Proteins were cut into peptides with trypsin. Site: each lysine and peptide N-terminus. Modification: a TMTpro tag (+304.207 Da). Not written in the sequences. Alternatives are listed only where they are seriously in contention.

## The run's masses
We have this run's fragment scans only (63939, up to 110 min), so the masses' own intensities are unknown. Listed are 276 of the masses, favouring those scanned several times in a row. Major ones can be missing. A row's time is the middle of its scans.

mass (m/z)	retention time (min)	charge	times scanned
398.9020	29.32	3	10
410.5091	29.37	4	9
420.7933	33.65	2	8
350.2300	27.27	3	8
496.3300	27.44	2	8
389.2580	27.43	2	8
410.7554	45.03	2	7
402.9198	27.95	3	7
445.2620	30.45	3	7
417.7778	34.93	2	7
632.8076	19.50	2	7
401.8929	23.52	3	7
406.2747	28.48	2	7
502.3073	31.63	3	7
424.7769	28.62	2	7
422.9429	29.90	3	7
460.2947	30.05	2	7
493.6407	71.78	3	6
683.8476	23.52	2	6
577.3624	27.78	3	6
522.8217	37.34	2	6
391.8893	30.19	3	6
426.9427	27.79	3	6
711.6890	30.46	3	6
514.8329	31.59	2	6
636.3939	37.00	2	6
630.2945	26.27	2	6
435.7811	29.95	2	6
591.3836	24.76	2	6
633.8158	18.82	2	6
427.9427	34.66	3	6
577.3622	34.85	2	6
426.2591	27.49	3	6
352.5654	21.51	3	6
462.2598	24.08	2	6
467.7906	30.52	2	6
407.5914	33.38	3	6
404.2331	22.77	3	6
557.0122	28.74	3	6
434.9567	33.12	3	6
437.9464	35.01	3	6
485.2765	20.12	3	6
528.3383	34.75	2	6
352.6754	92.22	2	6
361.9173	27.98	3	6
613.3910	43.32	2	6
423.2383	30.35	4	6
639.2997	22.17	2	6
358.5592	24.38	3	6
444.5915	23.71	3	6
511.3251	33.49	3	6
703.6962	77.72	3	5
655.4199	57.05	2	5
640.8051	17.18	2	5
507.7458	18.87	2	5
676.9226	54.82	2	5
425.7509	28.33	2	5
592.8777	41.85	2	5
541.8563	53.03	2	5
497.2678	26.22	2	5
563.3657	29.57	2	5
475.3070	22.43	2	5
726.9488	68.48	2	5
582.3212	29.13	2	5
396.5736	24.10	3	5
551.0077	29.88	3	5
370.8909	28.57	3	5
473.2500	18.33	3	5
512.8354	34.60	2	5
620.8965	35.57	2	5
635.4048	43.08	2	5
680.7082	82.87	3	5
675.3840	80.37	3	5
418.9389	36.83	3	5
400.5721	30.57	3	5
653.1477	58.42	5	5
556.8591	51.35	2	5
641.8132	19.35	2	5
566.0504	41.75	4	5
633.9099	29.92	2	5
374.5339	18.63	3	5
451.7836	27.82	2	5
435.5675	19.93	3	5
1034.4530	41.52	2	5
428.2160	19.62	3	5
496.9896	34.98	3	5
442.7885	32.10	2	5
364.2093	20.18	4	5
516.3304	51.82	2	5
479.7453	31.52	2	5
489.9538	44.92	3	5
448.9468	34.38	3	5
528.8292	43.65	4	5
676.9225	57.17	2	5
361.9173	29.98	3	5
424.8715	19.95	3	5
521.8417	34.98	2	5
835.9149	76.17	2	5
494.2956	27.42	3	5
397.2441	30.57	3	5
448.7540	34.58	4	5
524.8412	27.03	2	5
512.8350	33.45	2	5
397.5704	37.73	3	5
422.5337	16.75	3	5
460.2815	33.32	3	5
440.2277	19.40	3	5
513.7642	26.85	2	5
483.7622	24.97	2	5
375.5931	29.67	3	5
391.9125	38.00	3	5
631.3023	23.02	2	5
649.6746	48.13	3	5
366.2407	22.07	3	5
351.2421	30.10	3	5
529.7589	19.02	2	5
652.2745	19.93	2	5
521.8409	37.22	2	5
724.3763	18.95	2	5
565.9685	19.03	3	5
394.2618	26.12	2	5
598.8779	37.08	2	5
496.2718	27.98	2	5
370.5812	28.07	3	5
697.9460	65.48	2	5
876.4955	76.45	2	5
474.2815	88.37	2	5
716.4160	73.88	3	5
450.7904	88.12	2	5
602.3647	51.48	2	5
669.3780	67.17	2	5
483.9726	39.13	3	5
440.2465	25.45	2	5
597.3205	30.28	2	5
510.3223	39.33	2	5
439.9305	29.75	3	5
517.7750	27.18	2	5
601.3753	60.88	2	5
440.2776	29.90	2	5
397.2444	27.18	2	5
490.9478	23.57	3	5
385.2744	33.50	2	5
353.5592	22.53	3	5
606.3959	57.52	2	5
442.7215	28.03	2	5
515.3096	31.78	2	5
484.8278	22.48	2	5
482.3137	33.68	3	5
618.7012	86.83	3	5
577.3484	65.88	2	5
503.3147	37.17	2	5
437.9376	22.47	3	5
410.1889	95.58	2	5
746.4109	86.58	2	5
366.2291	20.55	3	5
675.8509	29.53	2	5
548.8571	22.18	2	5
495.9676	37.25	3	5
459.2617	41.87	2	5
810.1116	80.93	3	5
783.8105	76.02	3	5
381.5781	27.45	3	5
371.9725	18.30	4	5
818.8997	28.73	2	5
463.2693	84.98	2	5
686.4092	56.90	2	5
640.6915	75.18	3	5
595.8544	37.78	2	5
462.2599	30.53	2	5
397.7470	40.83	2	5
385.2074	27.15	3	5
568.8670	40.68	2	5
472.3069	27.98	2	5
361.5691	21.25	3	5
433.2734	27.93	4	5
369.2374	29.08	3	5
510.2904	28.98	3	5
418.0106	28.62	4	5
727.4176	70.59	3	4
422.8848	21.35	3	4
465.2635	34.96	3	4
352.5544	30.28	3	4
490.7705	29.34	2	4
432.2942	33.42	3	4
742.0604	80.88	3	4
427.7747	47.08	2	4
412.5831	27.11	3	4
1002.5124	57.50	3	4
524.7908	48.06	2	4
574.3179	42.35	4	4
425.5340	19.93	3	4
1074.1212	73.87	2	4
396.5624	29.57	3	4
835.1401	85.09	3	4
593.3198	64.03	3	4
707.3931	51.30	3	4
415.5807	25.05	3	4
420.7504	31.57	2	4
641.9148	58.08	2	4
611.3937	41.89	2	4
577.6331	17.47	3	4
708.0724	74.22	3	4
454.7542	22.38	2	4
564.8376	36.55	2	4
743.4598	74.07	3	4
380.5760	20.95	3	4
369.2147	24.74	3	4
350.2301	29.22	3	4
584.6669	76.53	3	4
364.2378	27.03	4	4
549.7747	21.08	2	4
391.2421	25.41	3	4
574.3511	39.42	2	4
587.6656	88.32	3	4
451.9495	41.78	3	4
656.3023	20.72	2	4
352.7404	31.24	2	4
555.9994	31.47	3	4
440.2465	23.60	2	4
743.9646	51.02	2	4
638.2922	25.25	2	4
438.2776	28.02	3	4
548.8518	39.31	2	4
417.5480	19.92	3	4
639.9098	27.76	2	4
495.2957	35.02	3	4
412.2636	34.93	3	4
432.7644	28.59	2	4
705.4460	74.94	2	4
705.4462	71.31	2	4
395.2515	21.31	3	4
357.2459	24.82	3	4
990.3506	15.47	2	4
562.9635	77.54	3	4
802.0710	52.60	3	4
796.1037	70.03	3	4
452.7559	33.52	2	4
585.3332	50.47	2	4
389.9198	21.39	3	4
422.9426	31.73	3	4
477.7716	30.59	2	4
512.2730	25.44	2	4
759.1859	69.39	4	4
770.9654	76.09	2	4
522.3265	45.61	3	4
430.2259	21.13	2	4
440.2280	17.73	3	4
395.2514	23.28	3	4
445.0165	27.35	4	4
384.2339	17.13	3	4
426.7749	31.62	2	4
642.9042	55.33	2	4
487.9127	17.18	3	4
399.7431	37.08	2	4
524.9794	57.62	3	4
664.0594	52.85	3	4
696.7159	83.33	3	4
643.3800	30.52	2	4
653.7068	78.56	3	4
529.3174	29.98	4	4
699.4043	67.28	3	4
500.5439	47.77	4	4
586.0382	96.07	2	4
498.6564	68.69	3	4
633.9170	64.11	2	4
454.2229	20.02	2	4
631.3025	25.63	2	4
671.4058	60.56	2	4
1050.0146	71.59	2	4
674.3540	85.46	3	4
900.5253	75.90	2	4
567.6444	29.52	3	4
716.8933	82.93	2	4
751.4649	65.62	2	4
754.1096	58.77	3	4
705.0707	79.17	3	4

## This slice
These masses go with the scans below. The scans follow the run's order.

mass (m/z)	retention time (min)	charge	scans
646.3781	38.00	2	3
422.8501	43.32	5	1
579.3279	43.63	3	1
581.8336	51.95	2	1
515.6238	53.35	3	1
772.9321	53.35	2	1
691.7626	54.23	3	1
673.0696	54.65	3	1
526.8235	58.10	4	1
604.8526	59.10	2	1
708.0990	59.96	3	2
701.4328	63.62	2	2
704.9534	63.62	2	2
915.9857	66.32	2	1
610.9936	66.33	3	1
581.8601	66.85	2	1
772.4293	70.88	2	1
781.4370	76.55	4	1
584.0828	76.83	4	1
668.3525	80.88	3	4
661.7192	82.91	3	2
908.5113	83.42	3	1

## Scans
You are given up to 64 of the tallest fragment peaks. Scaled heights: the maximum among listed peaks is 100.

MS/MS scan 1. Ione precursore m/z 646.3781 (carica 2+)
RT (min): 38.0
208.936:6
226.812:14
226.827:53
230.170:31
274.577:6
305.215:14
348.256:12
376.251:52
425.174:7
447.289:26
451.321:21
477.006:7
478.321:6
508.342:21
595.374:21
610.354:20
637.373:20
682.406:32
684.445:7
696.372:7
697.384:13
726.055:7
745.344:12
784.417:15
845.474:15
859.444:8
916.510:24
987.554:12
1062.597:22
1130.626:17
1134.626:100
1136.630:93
Peptide candidates: {"AAYSSGK": "near certain"}
Interpreted peaks: 305.215 (intact tag); 348.256 (a1); 376.251 (b1); 447.289 (b2); 451.321 (y1); 508.342 (y2); 595.374 (y3); 610.354 (b3); 637.373 (parent-H2O++); 682.406 (y4); 697.384 (b4); 784.417 (b5); 845.474 (y5); 916.510 (y6)

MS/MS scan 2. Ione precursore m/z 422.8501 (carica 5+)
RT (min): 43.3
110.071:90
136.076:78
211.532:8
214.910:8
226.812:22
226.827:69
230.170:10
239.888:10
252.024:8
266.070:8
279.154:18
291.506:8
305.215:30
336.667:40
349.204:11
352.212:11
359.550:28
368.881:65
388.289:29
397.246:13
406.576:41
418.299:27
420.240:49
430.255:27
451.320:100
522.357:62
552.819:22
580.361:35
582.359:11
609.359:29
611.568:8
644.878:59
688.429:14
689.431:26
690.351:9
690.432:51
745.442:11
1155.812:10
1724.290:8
Peptide candidates: {"DHDKLAHYAK": "near certain"}
Interpreted peaks: 110.071 (imm. H); 136.076 (imm. Y); 279.154 (b2++); 305.215 (intact tag); 336.667 (b3++); 368.881 (b4+++); 406.576 (b5+++); 420.240 (b1); 430.255 (b6+++); 451.320 (y1); 522.357 (y2); 552.819 (b4++); 609.359 (b5++); 644.878 (b6++)

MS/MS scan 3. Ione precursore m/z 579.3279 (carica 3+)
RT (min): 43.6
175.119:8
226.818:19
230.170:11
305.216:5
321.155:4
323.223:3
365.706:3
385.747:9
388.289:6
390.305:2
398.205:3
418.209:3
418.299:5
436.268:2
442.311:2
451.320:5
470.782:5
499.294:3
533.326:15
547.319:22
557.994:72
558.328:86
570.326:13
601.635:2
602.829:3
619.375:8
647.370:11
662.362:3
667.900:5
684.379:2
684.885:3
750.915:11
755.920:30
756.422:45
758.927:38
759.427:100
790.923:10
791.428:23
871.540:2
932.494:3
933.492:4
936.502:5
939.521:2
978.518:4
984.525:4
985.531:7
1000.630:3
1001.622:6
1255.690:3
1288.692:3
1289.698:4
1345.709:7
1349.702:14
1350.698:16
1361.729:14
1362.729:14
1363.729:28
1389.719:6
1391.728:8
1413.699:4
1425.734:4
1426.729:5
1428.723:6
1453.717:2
Peptide candidates: {"LDNM[+15.9949]ATKYR": "very likely"}
Interpreted peaks: 175.119 (y1); 305.216 (intact tag); 321.155 (y2-NH3); 385.747 (y3++); 390.305 (a1); 418.299 (b1); 436.268 (y4++); 533.326 (b2); 557.994 (parent-CH4SO+++); 558.328 (parent-CH4SO+++ isotope); 619.375 (a3); 647.370 (b3); 871.540 (y4)

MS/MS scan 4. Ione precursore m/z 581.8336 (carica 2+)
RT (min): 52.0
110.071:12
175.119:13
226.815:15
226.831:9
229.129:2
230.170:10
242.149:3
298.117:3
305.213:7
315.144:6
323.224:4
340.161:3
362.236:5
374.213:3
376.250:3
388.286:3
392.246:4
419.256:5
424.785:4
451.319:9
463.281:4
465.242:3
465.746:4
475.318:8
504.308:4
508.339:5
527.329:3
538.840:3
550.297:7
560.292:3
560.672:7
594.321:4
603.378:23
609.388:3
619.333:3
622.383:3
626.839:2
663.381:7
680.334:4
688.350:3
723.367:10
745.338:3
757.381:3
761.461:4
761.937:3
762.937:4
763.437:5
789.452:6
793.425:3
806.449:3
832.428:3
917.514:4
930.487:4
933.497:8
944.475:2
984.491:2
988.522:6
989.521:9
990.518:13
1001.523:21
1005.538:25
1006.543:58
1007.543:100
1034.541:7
Peptide candidates: {"GLQWQAR": "very likely"}
Interpreted peaks: 175.119 (y1); 229.129 (y2-NH3); 305.213 (intact tag); 362.236 (b1); 374.213 (y3); 475.318 (b2); 560.292 (y4); 603.378 (b3); 688.350 (y5); 761.461 (a4); 789.452 (b4); 917.514 (b5)

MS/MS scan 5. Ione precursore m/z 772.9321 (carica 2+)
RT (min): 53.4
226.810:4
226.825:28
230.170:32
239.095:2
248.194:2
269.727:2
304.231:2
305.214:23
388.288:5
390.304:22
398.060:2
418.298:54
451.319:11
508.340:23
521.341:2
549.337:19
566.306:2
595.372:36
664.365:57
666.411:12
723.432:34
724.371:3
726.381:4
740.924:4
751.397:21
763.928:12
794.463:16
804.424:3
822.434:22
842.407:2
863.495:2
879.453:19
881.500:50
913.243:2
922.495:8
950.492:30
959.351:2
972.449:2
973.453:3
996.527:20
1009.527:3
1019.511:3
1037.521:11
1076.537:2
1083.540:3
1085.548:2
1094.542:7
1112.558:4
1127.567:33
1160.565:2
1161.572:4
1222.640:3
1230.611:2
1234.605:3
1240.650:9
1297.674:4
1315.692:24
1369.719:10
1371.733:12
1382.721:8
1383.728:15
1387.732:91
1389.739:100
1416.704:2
Peptide candidates: {"LMDSAGASGK": "near certain"}
Interpreted peaks: 305.214 (intact tag); 390.304 (a1); 418.298 (b1); 451.319 (y1); 508.340 (y2); 521.341 (a2); 549.337 (b2); 595.372 (y3); 664.365 (b3); 666.411 (y4); 723.432 (y5); 751.397 (b4); 763.928 (parent-H2O++); 794.463 (y6); 804.424 (b5-H2O); 822.434 (b5); 863.495 (y7-H2O); 879.453 (b6); 881.500 (y7); 922.495 (a7); 950.492 (b7); 996.527 (y8); 1009.527 (a8); 1019.511 (b8-H2O); 1037.521 (b8); 1076.537 (b9-H2O); 1094.542 (b9); 1127.567 (y9)

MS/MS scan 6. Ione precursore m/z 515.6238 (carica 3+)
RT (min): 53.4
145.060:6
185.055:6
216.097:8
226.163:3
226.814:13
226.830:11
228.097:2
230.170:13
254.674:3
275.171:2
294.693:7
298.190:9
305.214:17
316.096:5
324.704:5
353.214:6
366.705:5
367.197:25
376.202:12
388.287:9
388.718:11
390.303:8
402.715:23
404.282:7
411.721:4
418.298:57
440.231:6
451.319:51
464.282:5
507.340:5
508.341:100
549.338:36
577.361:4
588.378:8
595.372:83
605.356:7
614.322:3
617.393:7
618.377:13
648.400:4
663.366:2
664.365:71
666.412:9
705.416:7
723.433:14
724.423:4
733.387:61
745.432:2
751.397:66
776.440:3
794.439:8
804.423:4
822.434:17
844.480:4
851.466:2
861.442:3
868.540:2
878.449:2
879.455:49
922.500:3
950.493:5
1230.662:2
The same neutral mass as scan 5, in a different charge state and at about the same time. Recurring here: scan 5's b5, b6, b7, y1, y2, y3, y4 and y5.
Peptide candidates: {"LMDSAGASGK": "near certain"}
Interpreted peaks: 145.060 (int SG); 216.097 (int SAG); 226.163 (y1++); 254.674 (y2++); 298.190 (y3++); 305.214 (intact tag); 324.704 (y4-H2O++); 353.214 (y5-H2O++); 390.303 (a1); 418.298 (b1); 451.319 (y1); 508.341 (y2); 549.338 (b2); 577.361 (y3-H2O); 595.372 (y3); 648.400 (y4-H2O); 664.365 (b3); 666.412 (y4); 705.416 (y5-H2O); 723.433 (y5); 733.387 (b4-H2O); 751.397 (b4); 794.439 (a5); 804.423 (b5-H2O); 822.434 (b5); 851.466 (a6); 861.442 (b6-H2O); 879.455 (b6); 922.500 (a7); 950.493 (b7)

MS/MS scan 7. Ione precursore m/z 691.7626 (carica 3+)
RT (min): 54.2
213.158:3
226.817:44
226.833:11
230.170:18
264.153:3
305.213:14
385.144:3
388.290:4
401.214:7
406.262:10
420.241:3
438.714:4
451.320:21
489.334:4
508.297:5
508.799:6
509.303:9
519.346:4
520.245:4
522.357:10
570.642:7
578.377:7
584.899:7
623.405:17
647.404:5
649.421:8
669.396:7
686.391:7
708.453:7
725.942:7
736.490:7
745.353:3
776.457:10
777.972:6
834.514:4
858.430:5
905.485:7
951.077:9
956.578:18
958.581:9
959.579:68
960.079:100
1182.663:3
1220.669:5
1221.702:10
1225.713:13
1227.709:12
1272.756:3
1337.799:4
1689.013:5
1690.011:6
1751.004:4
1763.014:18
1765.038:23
Peptide candidates: {"TLQEEKITAK": "near certain"}
Interpreted peaks: 305.213 (intact tag); 406.262 (b1); 451.320 (y1); 519.346 (b2); 522.357 (y2); 584.899 (y5++); 623.405 (y3); 647.404 (b3); 649.421 (y6++); 669.396 (b6++); 725.942 (b7++); 736.490 (y4); 777.972 (y8++); 834.514 (y9++); 905.485 (b5); 1337.799 (b6)

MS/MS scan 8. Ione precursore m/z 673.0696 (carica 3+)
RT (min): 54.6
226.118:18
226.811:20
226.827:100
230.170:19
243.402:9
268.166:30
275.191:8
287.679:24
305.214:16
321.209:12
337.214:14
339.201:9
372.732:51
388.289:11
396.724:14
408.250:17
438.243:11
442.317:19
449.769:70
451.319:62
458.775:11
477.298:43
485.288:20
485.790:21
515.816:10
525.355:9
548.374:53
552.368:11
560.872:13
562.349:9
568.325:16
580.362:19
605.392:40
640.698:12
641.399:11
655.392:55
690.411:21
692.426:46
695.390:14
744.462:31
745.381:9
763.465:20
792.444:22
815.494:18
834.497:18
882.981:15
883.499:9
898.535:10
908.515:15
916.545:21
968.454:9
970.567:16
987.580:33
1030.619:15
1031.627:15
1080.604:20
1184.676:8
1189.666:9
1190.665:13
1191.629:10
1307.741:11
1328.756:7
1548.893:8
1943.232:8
Peptide candidates: {"TAPVAATAPVAASGPK": "near certain"}
Interpreted peaks: 268.166 (int APV); 305.214 (intact tag); 339.201 (int APVA); 451.319 (y1); 458.775 (y7-NH3++); 477.298 (b2); 515.816 (y8++); 548.374 (y2); 605.392 (y3); 692.426 (y4); 744.462 (b5); 763.465 (y5); 815.494 (b6); 834.497 (y6); 898.535 (b7-H2O); 916.545 (b7); 987.580 (b8); 1030.619 (y8); 1031.627 (y8 isotope); 1184.676 (y10-H2O); 1548.893 (b15-H2O)

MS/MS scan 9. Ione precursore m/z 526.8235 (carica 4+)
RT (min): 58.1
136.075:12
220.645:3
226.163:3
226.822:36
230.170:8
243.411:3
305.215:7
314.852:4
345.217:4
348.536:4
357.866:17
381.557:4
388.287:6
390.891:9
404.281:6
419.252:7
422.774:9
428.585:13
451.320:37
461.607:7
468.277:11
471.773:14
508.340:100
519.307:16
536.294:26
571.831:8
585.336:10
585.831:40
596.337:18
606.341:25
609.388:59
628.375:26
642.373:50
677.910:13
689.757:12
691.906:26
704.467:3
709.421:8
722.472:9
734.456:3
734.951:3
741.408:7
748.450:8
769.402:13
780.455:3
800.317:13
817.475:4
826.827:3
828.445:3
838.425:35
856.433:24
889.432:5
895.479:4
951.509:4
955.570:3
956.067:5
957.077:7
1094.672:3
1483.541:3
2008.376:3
Peptide candidates: {"IRRD[-18.0106]DEVIVLTGK": "toss-up", "IRRDD[-18.0106]EVIVLTGK": "toss-up"}
Interpreted peaks (top candidate): 226.163 (y1++); 305.215 (intact tag); 314.852 (b5+++); 357.866 (b6+++); 390.891 (b7+++); 428.585 (b8+++); 451.320 (y1); 461.607 (b9+++); 471.773 (b5++); 508.340 (y2); 536.294 (b6++); 585.831 (b7++); 609.388 (y3); 642.373 (b8++); 691.906 (b9++); 704.467 (y4-H2O); 722.472 (y4); 748.450 (b10++)

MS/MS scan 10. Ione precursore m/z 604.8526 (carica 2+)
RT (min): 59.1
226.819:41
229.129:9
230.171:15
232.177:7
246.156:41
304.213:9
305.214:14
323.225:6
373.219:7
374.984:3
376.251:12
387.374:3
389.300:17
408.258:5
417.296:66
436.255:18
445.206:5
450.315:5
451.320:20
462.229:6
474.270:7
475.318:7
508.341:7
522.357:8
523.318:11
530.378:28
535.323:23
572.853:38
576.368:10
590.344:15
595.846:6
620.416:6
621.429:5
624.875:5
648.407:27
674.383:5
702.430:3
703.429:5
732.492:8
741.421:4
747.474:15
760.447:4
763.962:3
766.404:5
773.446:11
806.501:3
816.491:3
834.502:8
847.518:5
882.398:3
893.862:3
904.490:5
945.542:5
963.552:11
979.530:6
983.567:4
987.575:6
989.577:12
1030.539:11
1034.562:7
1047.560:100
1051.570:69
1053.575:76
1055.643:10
Peptide candidates: {"MVLVSEAR": "near certain"}
Interpreted peaks: 229.129 (y2-NH3); 246.156 (y2); 305.214 (intact tag); 408.258 (a1); 436.255 (b1); 445.206 (y4-NH3); 462.229 (y4); 535.323 (b2); 595.846 (parent-H2O++); 620.416 (a3); 648.407 (b3); 674.383 (y6); 747.474 (b4); 773.446 (y7); 816.491 (b5-H2O); 834.502 (b5); 945.542 (b6-H2O); 963.552 (b6)

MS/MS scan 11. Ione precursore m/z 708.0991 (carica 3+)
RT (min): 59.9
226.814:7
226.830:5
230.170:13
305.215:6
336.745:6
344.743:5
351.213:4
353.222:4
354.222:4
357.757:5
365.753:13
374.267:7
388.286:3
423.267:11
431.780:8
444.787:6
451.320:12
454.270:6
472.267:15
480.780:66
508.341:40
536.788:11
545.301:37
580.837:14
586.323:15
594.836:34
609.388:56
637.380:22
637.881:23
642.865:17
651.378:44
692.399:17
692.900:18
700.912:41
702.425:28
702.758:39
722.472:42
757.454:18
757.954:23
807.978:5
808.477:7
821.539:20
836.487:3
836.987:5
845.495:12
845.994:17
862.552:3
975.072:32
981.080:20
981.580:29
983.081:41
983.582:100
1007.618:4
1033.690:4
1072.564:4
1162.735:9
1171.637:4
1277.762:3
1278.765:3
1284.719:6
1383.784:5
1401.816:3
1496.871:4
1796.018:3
Peptide candidates: {"IRRDDEVIVLTGK": "near certain"}
Interpreted peaks: 305.215 (intact tag); 353.222 (y4-NH3++); 365.753 (b3++); 423.267 (b4++); 451.320 (y1); 472.267 (b5-NH3++); 480.780 (b5++); 508.341 (y2); 536.788 (b6-NH3++); 545.301 (b6++); 586.323 (b7-NH3++); 594.836 (b7++); 609.388 (y3); 642.865 (b8-NH3++); 651.378 (b8++); 692.399 (b9-NH3++); 692.900 (b9-NH3++ isotope); 700.912 (b9++); 702.425 (parent-NH3+++); 702.758 (parent-NH3+++ isotope); 722.472 (y4); 757.454 (b10++); 757.954 (b10++ isotope); 807.978 (b11++); 808.477 (b11++ isotope); 821.539 (y5); 836.487 (b12++); 836.987 (b12++ isotope); 1033.690 (y7); 1072.564 (b6-NH3); 1162.735 (y8); 1171.637 (b7-NH3); 1277.762 (y9); 1278.765 (y9 isotope); 1284.719 (b8-NH3); 1383.784 (b9-NH3); 1496.871 (b10-NH3)

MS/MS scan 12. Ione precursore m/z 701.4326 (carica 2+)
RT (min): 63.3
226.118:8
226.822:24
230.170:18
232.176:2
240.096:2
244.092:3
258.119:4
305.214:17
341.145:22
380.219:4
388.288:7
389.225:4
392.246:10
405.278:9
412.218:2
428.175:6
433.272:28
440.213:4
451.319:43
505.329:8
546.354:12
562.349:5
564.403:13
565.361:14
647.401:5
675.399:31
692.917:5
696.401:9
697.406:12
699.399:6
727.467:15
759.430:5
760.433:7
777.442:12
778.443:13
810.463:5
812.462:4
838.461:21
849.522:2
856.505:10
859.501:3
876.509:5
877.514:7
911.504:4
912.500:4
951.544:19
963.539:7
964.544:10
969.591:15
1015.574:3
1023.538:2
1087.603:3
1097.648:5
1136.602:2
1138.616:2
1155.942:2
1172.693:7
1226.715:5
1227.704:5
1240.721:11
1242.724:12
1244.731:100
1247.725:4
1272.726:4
Peptide candidates: {"IGAEYLK": "long shot"}
Interpreted peaks: 305.214 (intact tag); 451.319 (y1); 546.354 (b3); 564.403 (y2); 647.401 (a4); 675.399 (b4); 692.917 (parent-NH3++); 727.467 (y3); 810.463 (a5); 838.461 (b5); 856.505 (y4); 951.544 (b6)
Probably mixed in: SIGNTVSPQDVMNK, 3+, precursor 700.05. Ions: 505.329 (b2); 562.349 (b3); 565.361 (y2); 696.401 (y3); 777.442 (b5); 876.509 (b6); 963.539 (b7)

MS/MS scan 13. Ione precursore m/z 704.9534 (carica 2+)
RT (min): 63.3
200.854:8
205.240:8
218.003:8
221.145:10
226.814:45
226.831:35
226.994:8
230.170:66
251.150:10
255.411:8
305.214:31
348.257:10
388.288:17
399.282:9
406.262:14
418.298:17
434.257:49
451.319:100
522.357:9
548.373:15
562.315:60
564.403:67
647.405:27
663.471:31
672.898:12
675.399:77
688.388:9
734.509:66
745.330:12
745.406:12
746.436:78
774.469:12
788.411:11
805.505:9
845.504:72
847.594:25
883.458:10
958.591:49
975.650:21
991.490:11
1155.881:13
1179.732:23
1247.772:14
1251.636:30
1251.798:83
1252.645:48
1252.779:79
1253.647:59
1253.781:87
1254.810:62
Peptide candidates: {"EQIAVLK": "near certain"}
Interpreted peaks: 305.214 (intact tag); 406.262 (a1); 434.257 (b1); 451.319 (y1); 562.315 (b2); 564.403 (y2); 647.405 (a3); 663.471 (y3); 675.399 (b3); 734.509 (y4); 746.436 (b4); 845.504 (b5); 847.594 (y5); 958.591 (b6); 975.650 (y6)

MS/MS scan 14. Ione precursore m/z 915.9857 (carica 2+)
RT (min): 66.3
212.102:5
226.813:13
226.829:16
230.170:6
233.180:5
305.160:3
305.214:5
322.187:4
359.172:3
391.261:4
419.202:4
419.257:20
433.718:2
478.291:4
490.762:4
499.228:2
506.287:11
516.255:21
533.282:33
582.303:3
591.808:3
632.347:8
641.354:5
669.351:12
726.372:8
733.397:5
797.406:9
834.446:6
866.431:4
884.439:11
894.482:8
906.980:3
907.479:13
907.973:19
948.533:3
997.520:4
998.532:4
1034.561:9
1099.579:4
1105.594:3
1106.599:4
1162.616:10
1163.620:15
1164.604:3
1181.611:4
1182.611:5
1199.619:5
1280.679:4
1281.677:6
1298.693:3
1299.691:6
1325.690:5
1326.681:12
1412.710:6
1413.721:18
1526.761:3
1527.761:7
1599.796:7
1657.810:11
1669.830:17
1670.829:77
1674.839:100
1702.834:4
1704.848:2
Peptide candidates: {"NSYGASLTTVPNFR": "near certain"}
Interpreted peaks: 305.160 (y2-NH3); 305.214 (intact tag); 322.187 (y2); 359.172 (int PNF); 391.261 (a1); 419.202 (y3-NH3); 419.257 (b1); 478.291 (a2); 506.287 (b2); 516.255 (y4-NH3); 533.282 (y4); 632.347 (y5); 641.354 (a3); 669.351 (b3); 726.372 (b4); 733.397 (y6); 797.406 (b5); 834.446 (y7); 866.431 (b6-H2O); 884.439 (b6); 906.980 (parent-H2O++); 907.479 (parent-NH3++); 907.973 (parent-NH3++ isotope); 997.520 (b7); 998.532 (b7 isotope); 1034.561 (y9); 1105.594 (y10); 1106.599 (y10 isotope); 1162.616 (y11); 1181.611 (b9-H2O); 1182.611 (b9-H2O isotope); 1199.619 (b9); 1280.679 (b10-H2O); 1281.677 (b10-H2O isotope); 1298.693 (b10); 1325.690 (y12); 1412.710 (y13)

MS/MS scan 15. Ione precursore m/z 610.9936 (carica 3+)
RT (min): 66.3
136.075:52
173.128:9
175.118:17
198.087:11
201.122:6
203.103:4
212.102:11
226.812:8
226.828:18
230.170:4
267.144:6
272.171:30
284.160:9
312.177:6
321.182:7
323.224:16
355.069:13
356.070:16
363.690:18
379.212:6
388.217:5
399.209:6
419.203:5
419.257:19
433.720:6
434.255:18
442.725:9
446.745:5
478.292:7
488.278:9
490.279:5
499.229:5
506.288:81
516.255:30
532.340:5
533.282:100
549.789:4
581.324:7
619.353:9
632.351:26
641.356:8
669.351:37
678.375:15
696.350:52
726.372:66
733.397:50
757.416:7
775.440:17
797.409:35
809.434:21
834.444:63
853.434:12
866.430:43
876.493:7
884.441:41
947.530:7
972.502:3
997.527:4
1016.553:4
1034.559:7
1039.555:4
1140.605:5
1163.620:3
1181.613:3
The same neutral mass as scan 14, at another charge and at about the same time. Shared peaks include that scan's b5, b6, b7, y4, y5, y6, y7 and y9.
Peptide candidates: {"NSYGASLTTVPNFR": "near certain"}
Interpreted peaks: 136.075 (imm. Y); 173.128 (int SL-CO); 175.118 (y1); 201.122 (int SL); 203.103 (int TT); 212.102 (int PN); 267.144 (y4++); 419.203 (y3-NH3); 419.257 (b1); 478.292 (a2); 488.278 (b2-H2O); 506.288 (b2); 516.255 (y4-NH3); 533.282 (y4); 632.351 (y5); 641.356 (a3); 669.351 (b3); 726.372 (b4); 733.397 (y6); 797.409 (b5); 834.444 (y7); 866.430 (b6-H2O); 884.441 (b6); 947.530 (y8); 997.527 (b7); 1016.553 (y9-H2O); 1034.559 (y9); 1181.613 (b9-H2O)

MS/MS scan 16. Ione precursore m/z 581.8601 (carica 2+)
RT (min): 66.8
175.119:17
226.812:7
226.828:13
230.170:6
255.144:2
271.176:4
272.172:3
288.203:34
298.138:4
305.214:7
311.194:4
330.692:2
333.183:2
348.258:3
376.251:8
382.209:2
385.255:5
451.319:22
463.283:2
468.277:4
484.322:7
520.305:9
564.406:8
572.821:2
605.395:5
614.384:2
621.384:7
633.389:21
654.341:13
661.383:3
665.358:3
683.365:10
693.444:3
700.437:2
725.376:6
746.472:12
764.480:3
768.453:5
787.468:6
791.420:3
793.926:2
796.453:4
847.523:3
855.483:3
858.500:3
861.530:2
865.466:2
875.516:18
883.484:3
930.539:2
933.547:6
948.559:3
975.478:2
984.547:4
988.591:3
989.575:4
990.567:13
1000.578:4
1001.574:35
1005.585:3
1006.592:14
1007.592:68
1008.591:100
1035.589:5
Peptide candidates: {"ASGLLELR": "near certain"}
Interpreted peaks: 175.119 (y1); 271.176 (y2-NH3); 288.203 (y2); 305.214 (intact tag); 348.258 (a1); 376.251 (b1); 463.283 (b2); 520.305 (b3); 605.395 (a4); 633.389 (b4); 700.437 (y6); 746.472 (b5); 787.468 (y7); 847.523 (a6); 875.516 (b6); 988.591 (b7)
Probably mixed in: AYDAYSFHVLPR, 3+, precursor 581.64. Ions: 272.172 (y2); 385.255 (y3); 484.322 (y4); 621.384 (y5); 654.341 (b3); 725.376 (b4); 768.453 (y6); 855.483 (y7); 975.478 (b6)

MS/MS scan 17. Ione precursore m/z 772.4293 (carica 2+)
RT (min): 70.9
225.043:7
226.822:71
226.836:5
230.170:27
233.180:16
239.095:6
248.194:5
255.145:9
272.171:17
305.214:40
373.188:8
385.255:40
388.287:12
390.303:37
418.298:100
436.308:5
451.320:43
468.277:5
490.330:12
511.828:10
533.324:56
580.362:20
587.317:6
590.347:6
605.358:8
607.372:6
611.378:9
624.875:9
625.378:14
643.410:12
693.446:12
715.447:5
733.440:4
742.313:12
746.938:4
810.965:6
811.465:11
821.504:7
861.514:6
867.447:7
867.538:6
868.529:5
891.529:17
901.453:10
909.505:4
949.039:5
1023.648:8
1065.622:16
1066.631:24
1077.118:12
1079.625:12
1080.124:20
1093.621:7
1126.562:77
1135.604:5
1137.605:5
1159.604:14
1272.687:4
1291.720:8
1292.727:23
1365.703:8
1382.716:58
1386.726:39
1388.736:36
Peptide candidates: {"LPQWQSDIPR": "near certain"}
Interpreted peaks: 255.145 (y2-NH3); 272.171 (y2); 305.214 (intact tag); 385.255 (y3); 390.303 (a1); 418.298 (b1); 587.317 (y5); 643.410 (b3); 742.313 (int PQWQSD); 901.453 (y7); 1126.562 (y9); 1159.604 (b7); 1272.687 (b8)

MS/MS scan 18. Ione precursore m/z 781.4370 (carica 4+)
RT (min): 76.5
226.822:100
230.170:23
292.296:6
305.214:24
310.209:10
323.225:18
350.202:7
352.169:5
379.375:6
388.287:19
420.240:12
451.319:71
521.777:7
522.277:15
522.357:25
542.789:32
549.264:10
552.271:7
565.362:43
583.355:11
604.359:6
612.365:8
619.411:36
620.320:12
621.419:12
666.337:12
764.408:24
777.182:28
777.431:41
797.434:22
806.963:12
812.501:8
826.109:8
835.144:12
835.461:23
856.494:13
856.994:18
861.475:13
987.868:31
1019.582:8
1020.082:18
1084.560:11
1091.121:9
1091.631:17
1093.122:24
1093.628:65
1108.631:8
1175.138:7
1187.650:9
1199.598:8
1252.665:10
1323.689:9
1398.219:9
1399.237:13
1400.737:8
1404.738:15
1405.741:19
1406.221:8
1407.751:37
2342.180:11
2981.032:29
Peptide candidates: none found

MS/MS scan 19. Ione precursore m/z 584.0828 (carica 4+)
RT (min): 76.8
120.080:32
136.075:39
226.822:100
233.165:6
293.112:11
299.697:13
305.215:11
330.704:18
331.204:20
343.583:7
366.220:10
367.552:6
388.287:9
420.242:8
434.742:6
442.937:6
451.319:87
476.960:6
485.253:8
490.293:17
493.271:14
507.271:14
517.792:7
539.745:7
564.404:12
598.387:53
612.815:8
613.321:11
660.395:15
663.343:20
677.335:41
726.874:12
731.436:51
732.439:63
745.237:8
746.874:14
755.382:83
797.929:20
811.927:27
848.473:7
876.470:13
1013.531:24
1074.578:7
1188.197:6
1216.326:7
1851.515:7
Peptide candidates: {"DQGTGIHPNEVGLLFK": "near certain"}
Interpreted peaks: 120.080 (imm. F); 299.697 (y2++); 305.215 (intact tag); 420.242 (b1); 451.319 (y1); 507.271 (b7++); 598.387 (y2); 612.815 (b9++); 613.321 (b9++ isotope); 677.335 (b10++); 726.874 (b11++); 746.874 (b12-NH3++); 755.382 (b12++); 811.927 (b13++); 848.473 (a6); 876.470 (b6); 1013.531 (b7)

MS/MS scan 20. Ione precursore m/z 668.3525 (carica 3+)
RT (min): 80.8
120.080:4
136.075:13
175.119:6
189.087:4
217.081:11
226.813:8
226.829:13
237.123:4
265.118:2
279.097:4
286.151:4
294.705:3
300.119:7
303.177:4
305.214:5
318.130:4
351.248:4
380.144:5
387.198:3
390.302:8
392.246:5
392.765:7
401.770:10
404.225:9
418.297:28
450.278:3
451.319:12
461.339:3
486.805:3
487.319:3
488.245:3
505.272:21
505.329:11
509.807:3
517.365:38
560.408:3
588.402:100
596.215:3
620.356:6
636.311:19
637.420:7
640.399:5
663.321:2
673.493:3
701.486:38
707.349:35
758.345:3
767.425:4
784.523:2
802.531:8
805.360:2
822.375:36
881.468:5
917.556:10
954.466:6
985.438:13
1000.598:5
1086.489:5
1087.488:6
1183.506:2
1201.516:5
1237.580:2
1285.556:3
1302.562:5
Peptide candidates: {"IVAITDTYDAMTTQR": "near certain"}
Interpreted peaks: 136.075 (imm. Y); 175.119 (y1); 189.087 (int TD-CO); 217.081 (int TD); 237.123 (int TY-CO); 265.118 (int TY); 279.097 (int YD); 286.151 (y2-NH3); 300.119 (int TDT-H2O); 303.177 (y2); 305.214 (intact tag); 318.130 (int TDT); 380.144 (int DTY); 387.198 (y3-NH3); 390.302 (a1); 404.225 (y3); 418.297 (b1); 488.245 (y4-NH3); 505.272 (y4); 517.365 (b2); 560.408 (a3); 588.402 (b3); 636.311 (y5); 673.493 (a4); 701.486 (b4); 707.349 (y6); 784.523 (b5-H2O); 802.531 (b5); 822.375 (y7); 917.556 (b6); 985.438 (y8); 1000.598 (b7-H2O); 1086.489 (y9); 1087.488 (y9 isotope); 1183.506 (y10-H2O); 1201.516 (y10); 1302.562 (y11)

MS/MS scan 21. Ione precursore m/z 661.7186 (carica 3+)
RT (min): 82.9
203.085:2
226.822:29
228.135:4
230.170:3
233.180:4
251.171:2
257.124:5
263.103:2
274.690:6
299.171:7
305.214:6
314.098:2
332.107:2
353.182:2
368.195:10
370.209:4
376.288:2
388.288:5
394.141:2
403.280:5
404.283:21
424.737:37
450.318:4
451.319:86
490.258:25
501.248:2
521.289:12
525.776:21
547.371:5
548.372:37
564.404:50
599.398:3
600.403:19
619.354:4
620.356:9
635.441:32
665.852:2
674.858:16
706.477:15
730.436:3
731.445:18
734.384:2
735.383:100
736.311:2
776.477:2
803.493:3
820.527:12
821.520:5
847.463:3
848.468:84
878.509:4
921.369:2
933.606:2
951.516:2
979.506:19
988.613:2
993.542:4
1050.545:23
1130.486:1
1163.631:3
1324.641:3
Peptide candidates: {"SEVDIMALNAAIK": "near certain"}
Interpreted peaks: 203.085 (int MA); 228.135 (int LN); 257.124 (int NAA); 299.171 (int ALN); 305.214 (intact tag); 370.209 (int ALNA); 451.319 (y1); 521.289 (b2); 564.404 (y2); 620.356 (b3); 635.441 (y3); 706.477 (y4); 735.383 (b4); 803.493 (y5-NH3); 820.527 (y5); 848.468 (b5); 933.606 (y6); 951.516 (a6); 979.506 (b6); 1050.545 (b7); 1163.631 (b8)

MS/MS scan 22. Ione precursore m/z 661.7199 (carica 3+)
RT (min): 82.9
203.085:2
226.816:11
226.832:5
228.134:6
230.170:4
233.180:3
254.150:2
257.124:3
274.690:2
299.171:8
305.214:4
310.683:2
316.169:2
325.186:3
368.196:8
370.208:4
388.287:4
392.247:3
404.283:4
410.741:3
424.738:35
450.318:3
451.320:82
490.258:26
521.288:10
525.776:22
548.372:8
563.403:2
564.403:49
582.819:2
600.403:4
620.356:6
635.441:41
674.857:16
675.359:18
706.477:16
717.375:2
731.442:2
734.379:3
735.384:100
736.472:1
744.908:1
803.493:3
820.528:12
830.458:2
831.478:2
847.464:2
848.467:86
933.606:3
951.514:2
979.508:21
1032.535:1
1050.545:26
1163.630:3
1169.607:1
Same precursor as scan 21 and at about the same time. Shared peaks include that scan's b7, b8, y1, y2, y3, y4, y5 and y6.
Peptide candidates: {"SEVDIMALNAAIK": "near certain"}
Interpreted peaks: 203.085 (int MA); 228.134 (int LN); 257.124 (int NAA); 299.171 (int ALN); 305.214 (intact tag); 316.169 (int IMA); 370.208 (int ALNA); 392.247 (b1); 451.320 (y1); 521.288 (b2); 564.403 (y2); 620.356 (b3); 635.441 (y3); 706.477 (y4); 717.375 (b4-H2O); 735.384 (b4); 803.493 (y5-NH3); 820.528 (y5); 830.458 (b5-H2O); 848.467 (b5); 933.606 (y6); 951.514 (a6); 979.508 (b6); 1032.535 (b7-H2O); 1050.545 (b7); 1163.630 (b8)

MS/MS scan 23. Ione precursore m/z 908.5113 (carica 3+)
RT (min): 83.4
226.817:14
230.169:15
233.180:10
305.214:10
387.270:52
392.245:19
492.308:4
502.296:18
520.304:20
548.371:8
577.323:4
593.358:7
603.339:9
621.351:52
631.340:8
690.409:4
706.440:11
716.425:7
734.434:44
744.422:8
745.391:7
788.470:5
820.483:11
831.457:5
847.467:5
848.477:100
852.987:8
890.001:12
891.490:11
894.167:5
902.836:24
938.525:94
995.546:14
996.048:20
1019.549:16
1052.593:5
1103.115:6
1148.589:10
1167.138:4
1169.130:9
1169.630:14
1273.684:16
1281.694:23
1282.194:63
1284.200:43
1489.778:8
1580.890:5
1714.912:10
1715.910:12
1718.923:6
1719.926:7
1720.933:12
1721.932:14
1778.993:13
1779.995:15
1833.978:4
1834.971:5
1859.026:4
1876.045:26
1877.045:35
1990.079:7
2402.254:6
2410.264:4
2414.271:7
Peptide candidates: {"SQTINPPTKEQFLEDLVR": "near certain"}
Interpreted peaks: 305.214 (intact tag); 387.270 (y3); 392.245 (b1); 492.308 (a2); 502.296 (y4); 520.304 (b2); 593.358 (a3); 603.339 (b3-H2O); 621.351 (b3); 631.340 (y5); 690.409 (int KEQ); 706.440 (a4); 716.425 (b4-H2O); 734.434 (b4); 744.422 (y6); 788.470 (b9++); 820.483 (a5); 831.457 (b5-NH3); 848.477 (b5); 852.987 (b10++); 890.001 (y12++); 891.490 (y7); 902.836 (parent-NH3+++); 938.525 (y13++); 995.546 (y14++); 996.048 (y14++ isotope); 1019.549 (y8); 1148.589 (y9); 1169.130 (b15++); 1169.630 (b15++ isotope); 1580.890 (y10); 1778.993 (y12); 1779.995 (y12 isotope); 1859.026 (y13-NH3); 1876.045 (y13); 1877.045 (y13 isotope); 1990.079 (y14)

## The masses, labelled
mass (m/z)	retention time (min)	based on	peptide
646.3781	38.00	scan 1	AAYSSGK
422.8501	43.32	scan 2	DHDKLAHYAK
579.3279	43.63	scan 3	LDNM[+15.9949]ATKYR
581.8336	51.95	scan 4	GLQWQAR
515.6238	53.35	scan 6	LMDSAGASGK
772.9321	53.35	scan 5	LMDSAGASGK
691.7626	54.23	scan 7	TLQEEKITAK
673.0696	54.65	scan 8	TAPVAATAPVAASGPK
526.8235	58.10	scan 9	IRRD[-18.0106]DEVIVLTGK (site uncertain)
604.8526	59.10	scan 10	MVLVSEAR
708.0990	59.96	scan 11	IRRDDEVIVLTGK
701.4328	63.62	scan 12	IGAEYLK (only a guess)
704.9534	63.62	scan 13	EQIAVLK
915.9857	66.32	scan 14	NSYGASLTTVPNFR
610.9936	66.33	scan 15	NSYGASLTTVPNFR
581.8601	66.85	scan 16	ASGLLELR
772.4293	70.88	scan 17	LPQWQSDIPR
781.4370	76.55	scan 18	no label
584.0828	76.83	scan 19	DQGTGIHPNEVGLLFK
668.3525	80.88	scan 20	IVAITDTYDAMTTQR
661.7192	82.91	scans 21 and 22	SEVDIMALNAAIK
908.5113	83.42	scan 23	SQTINPPTKEQFLEDLVR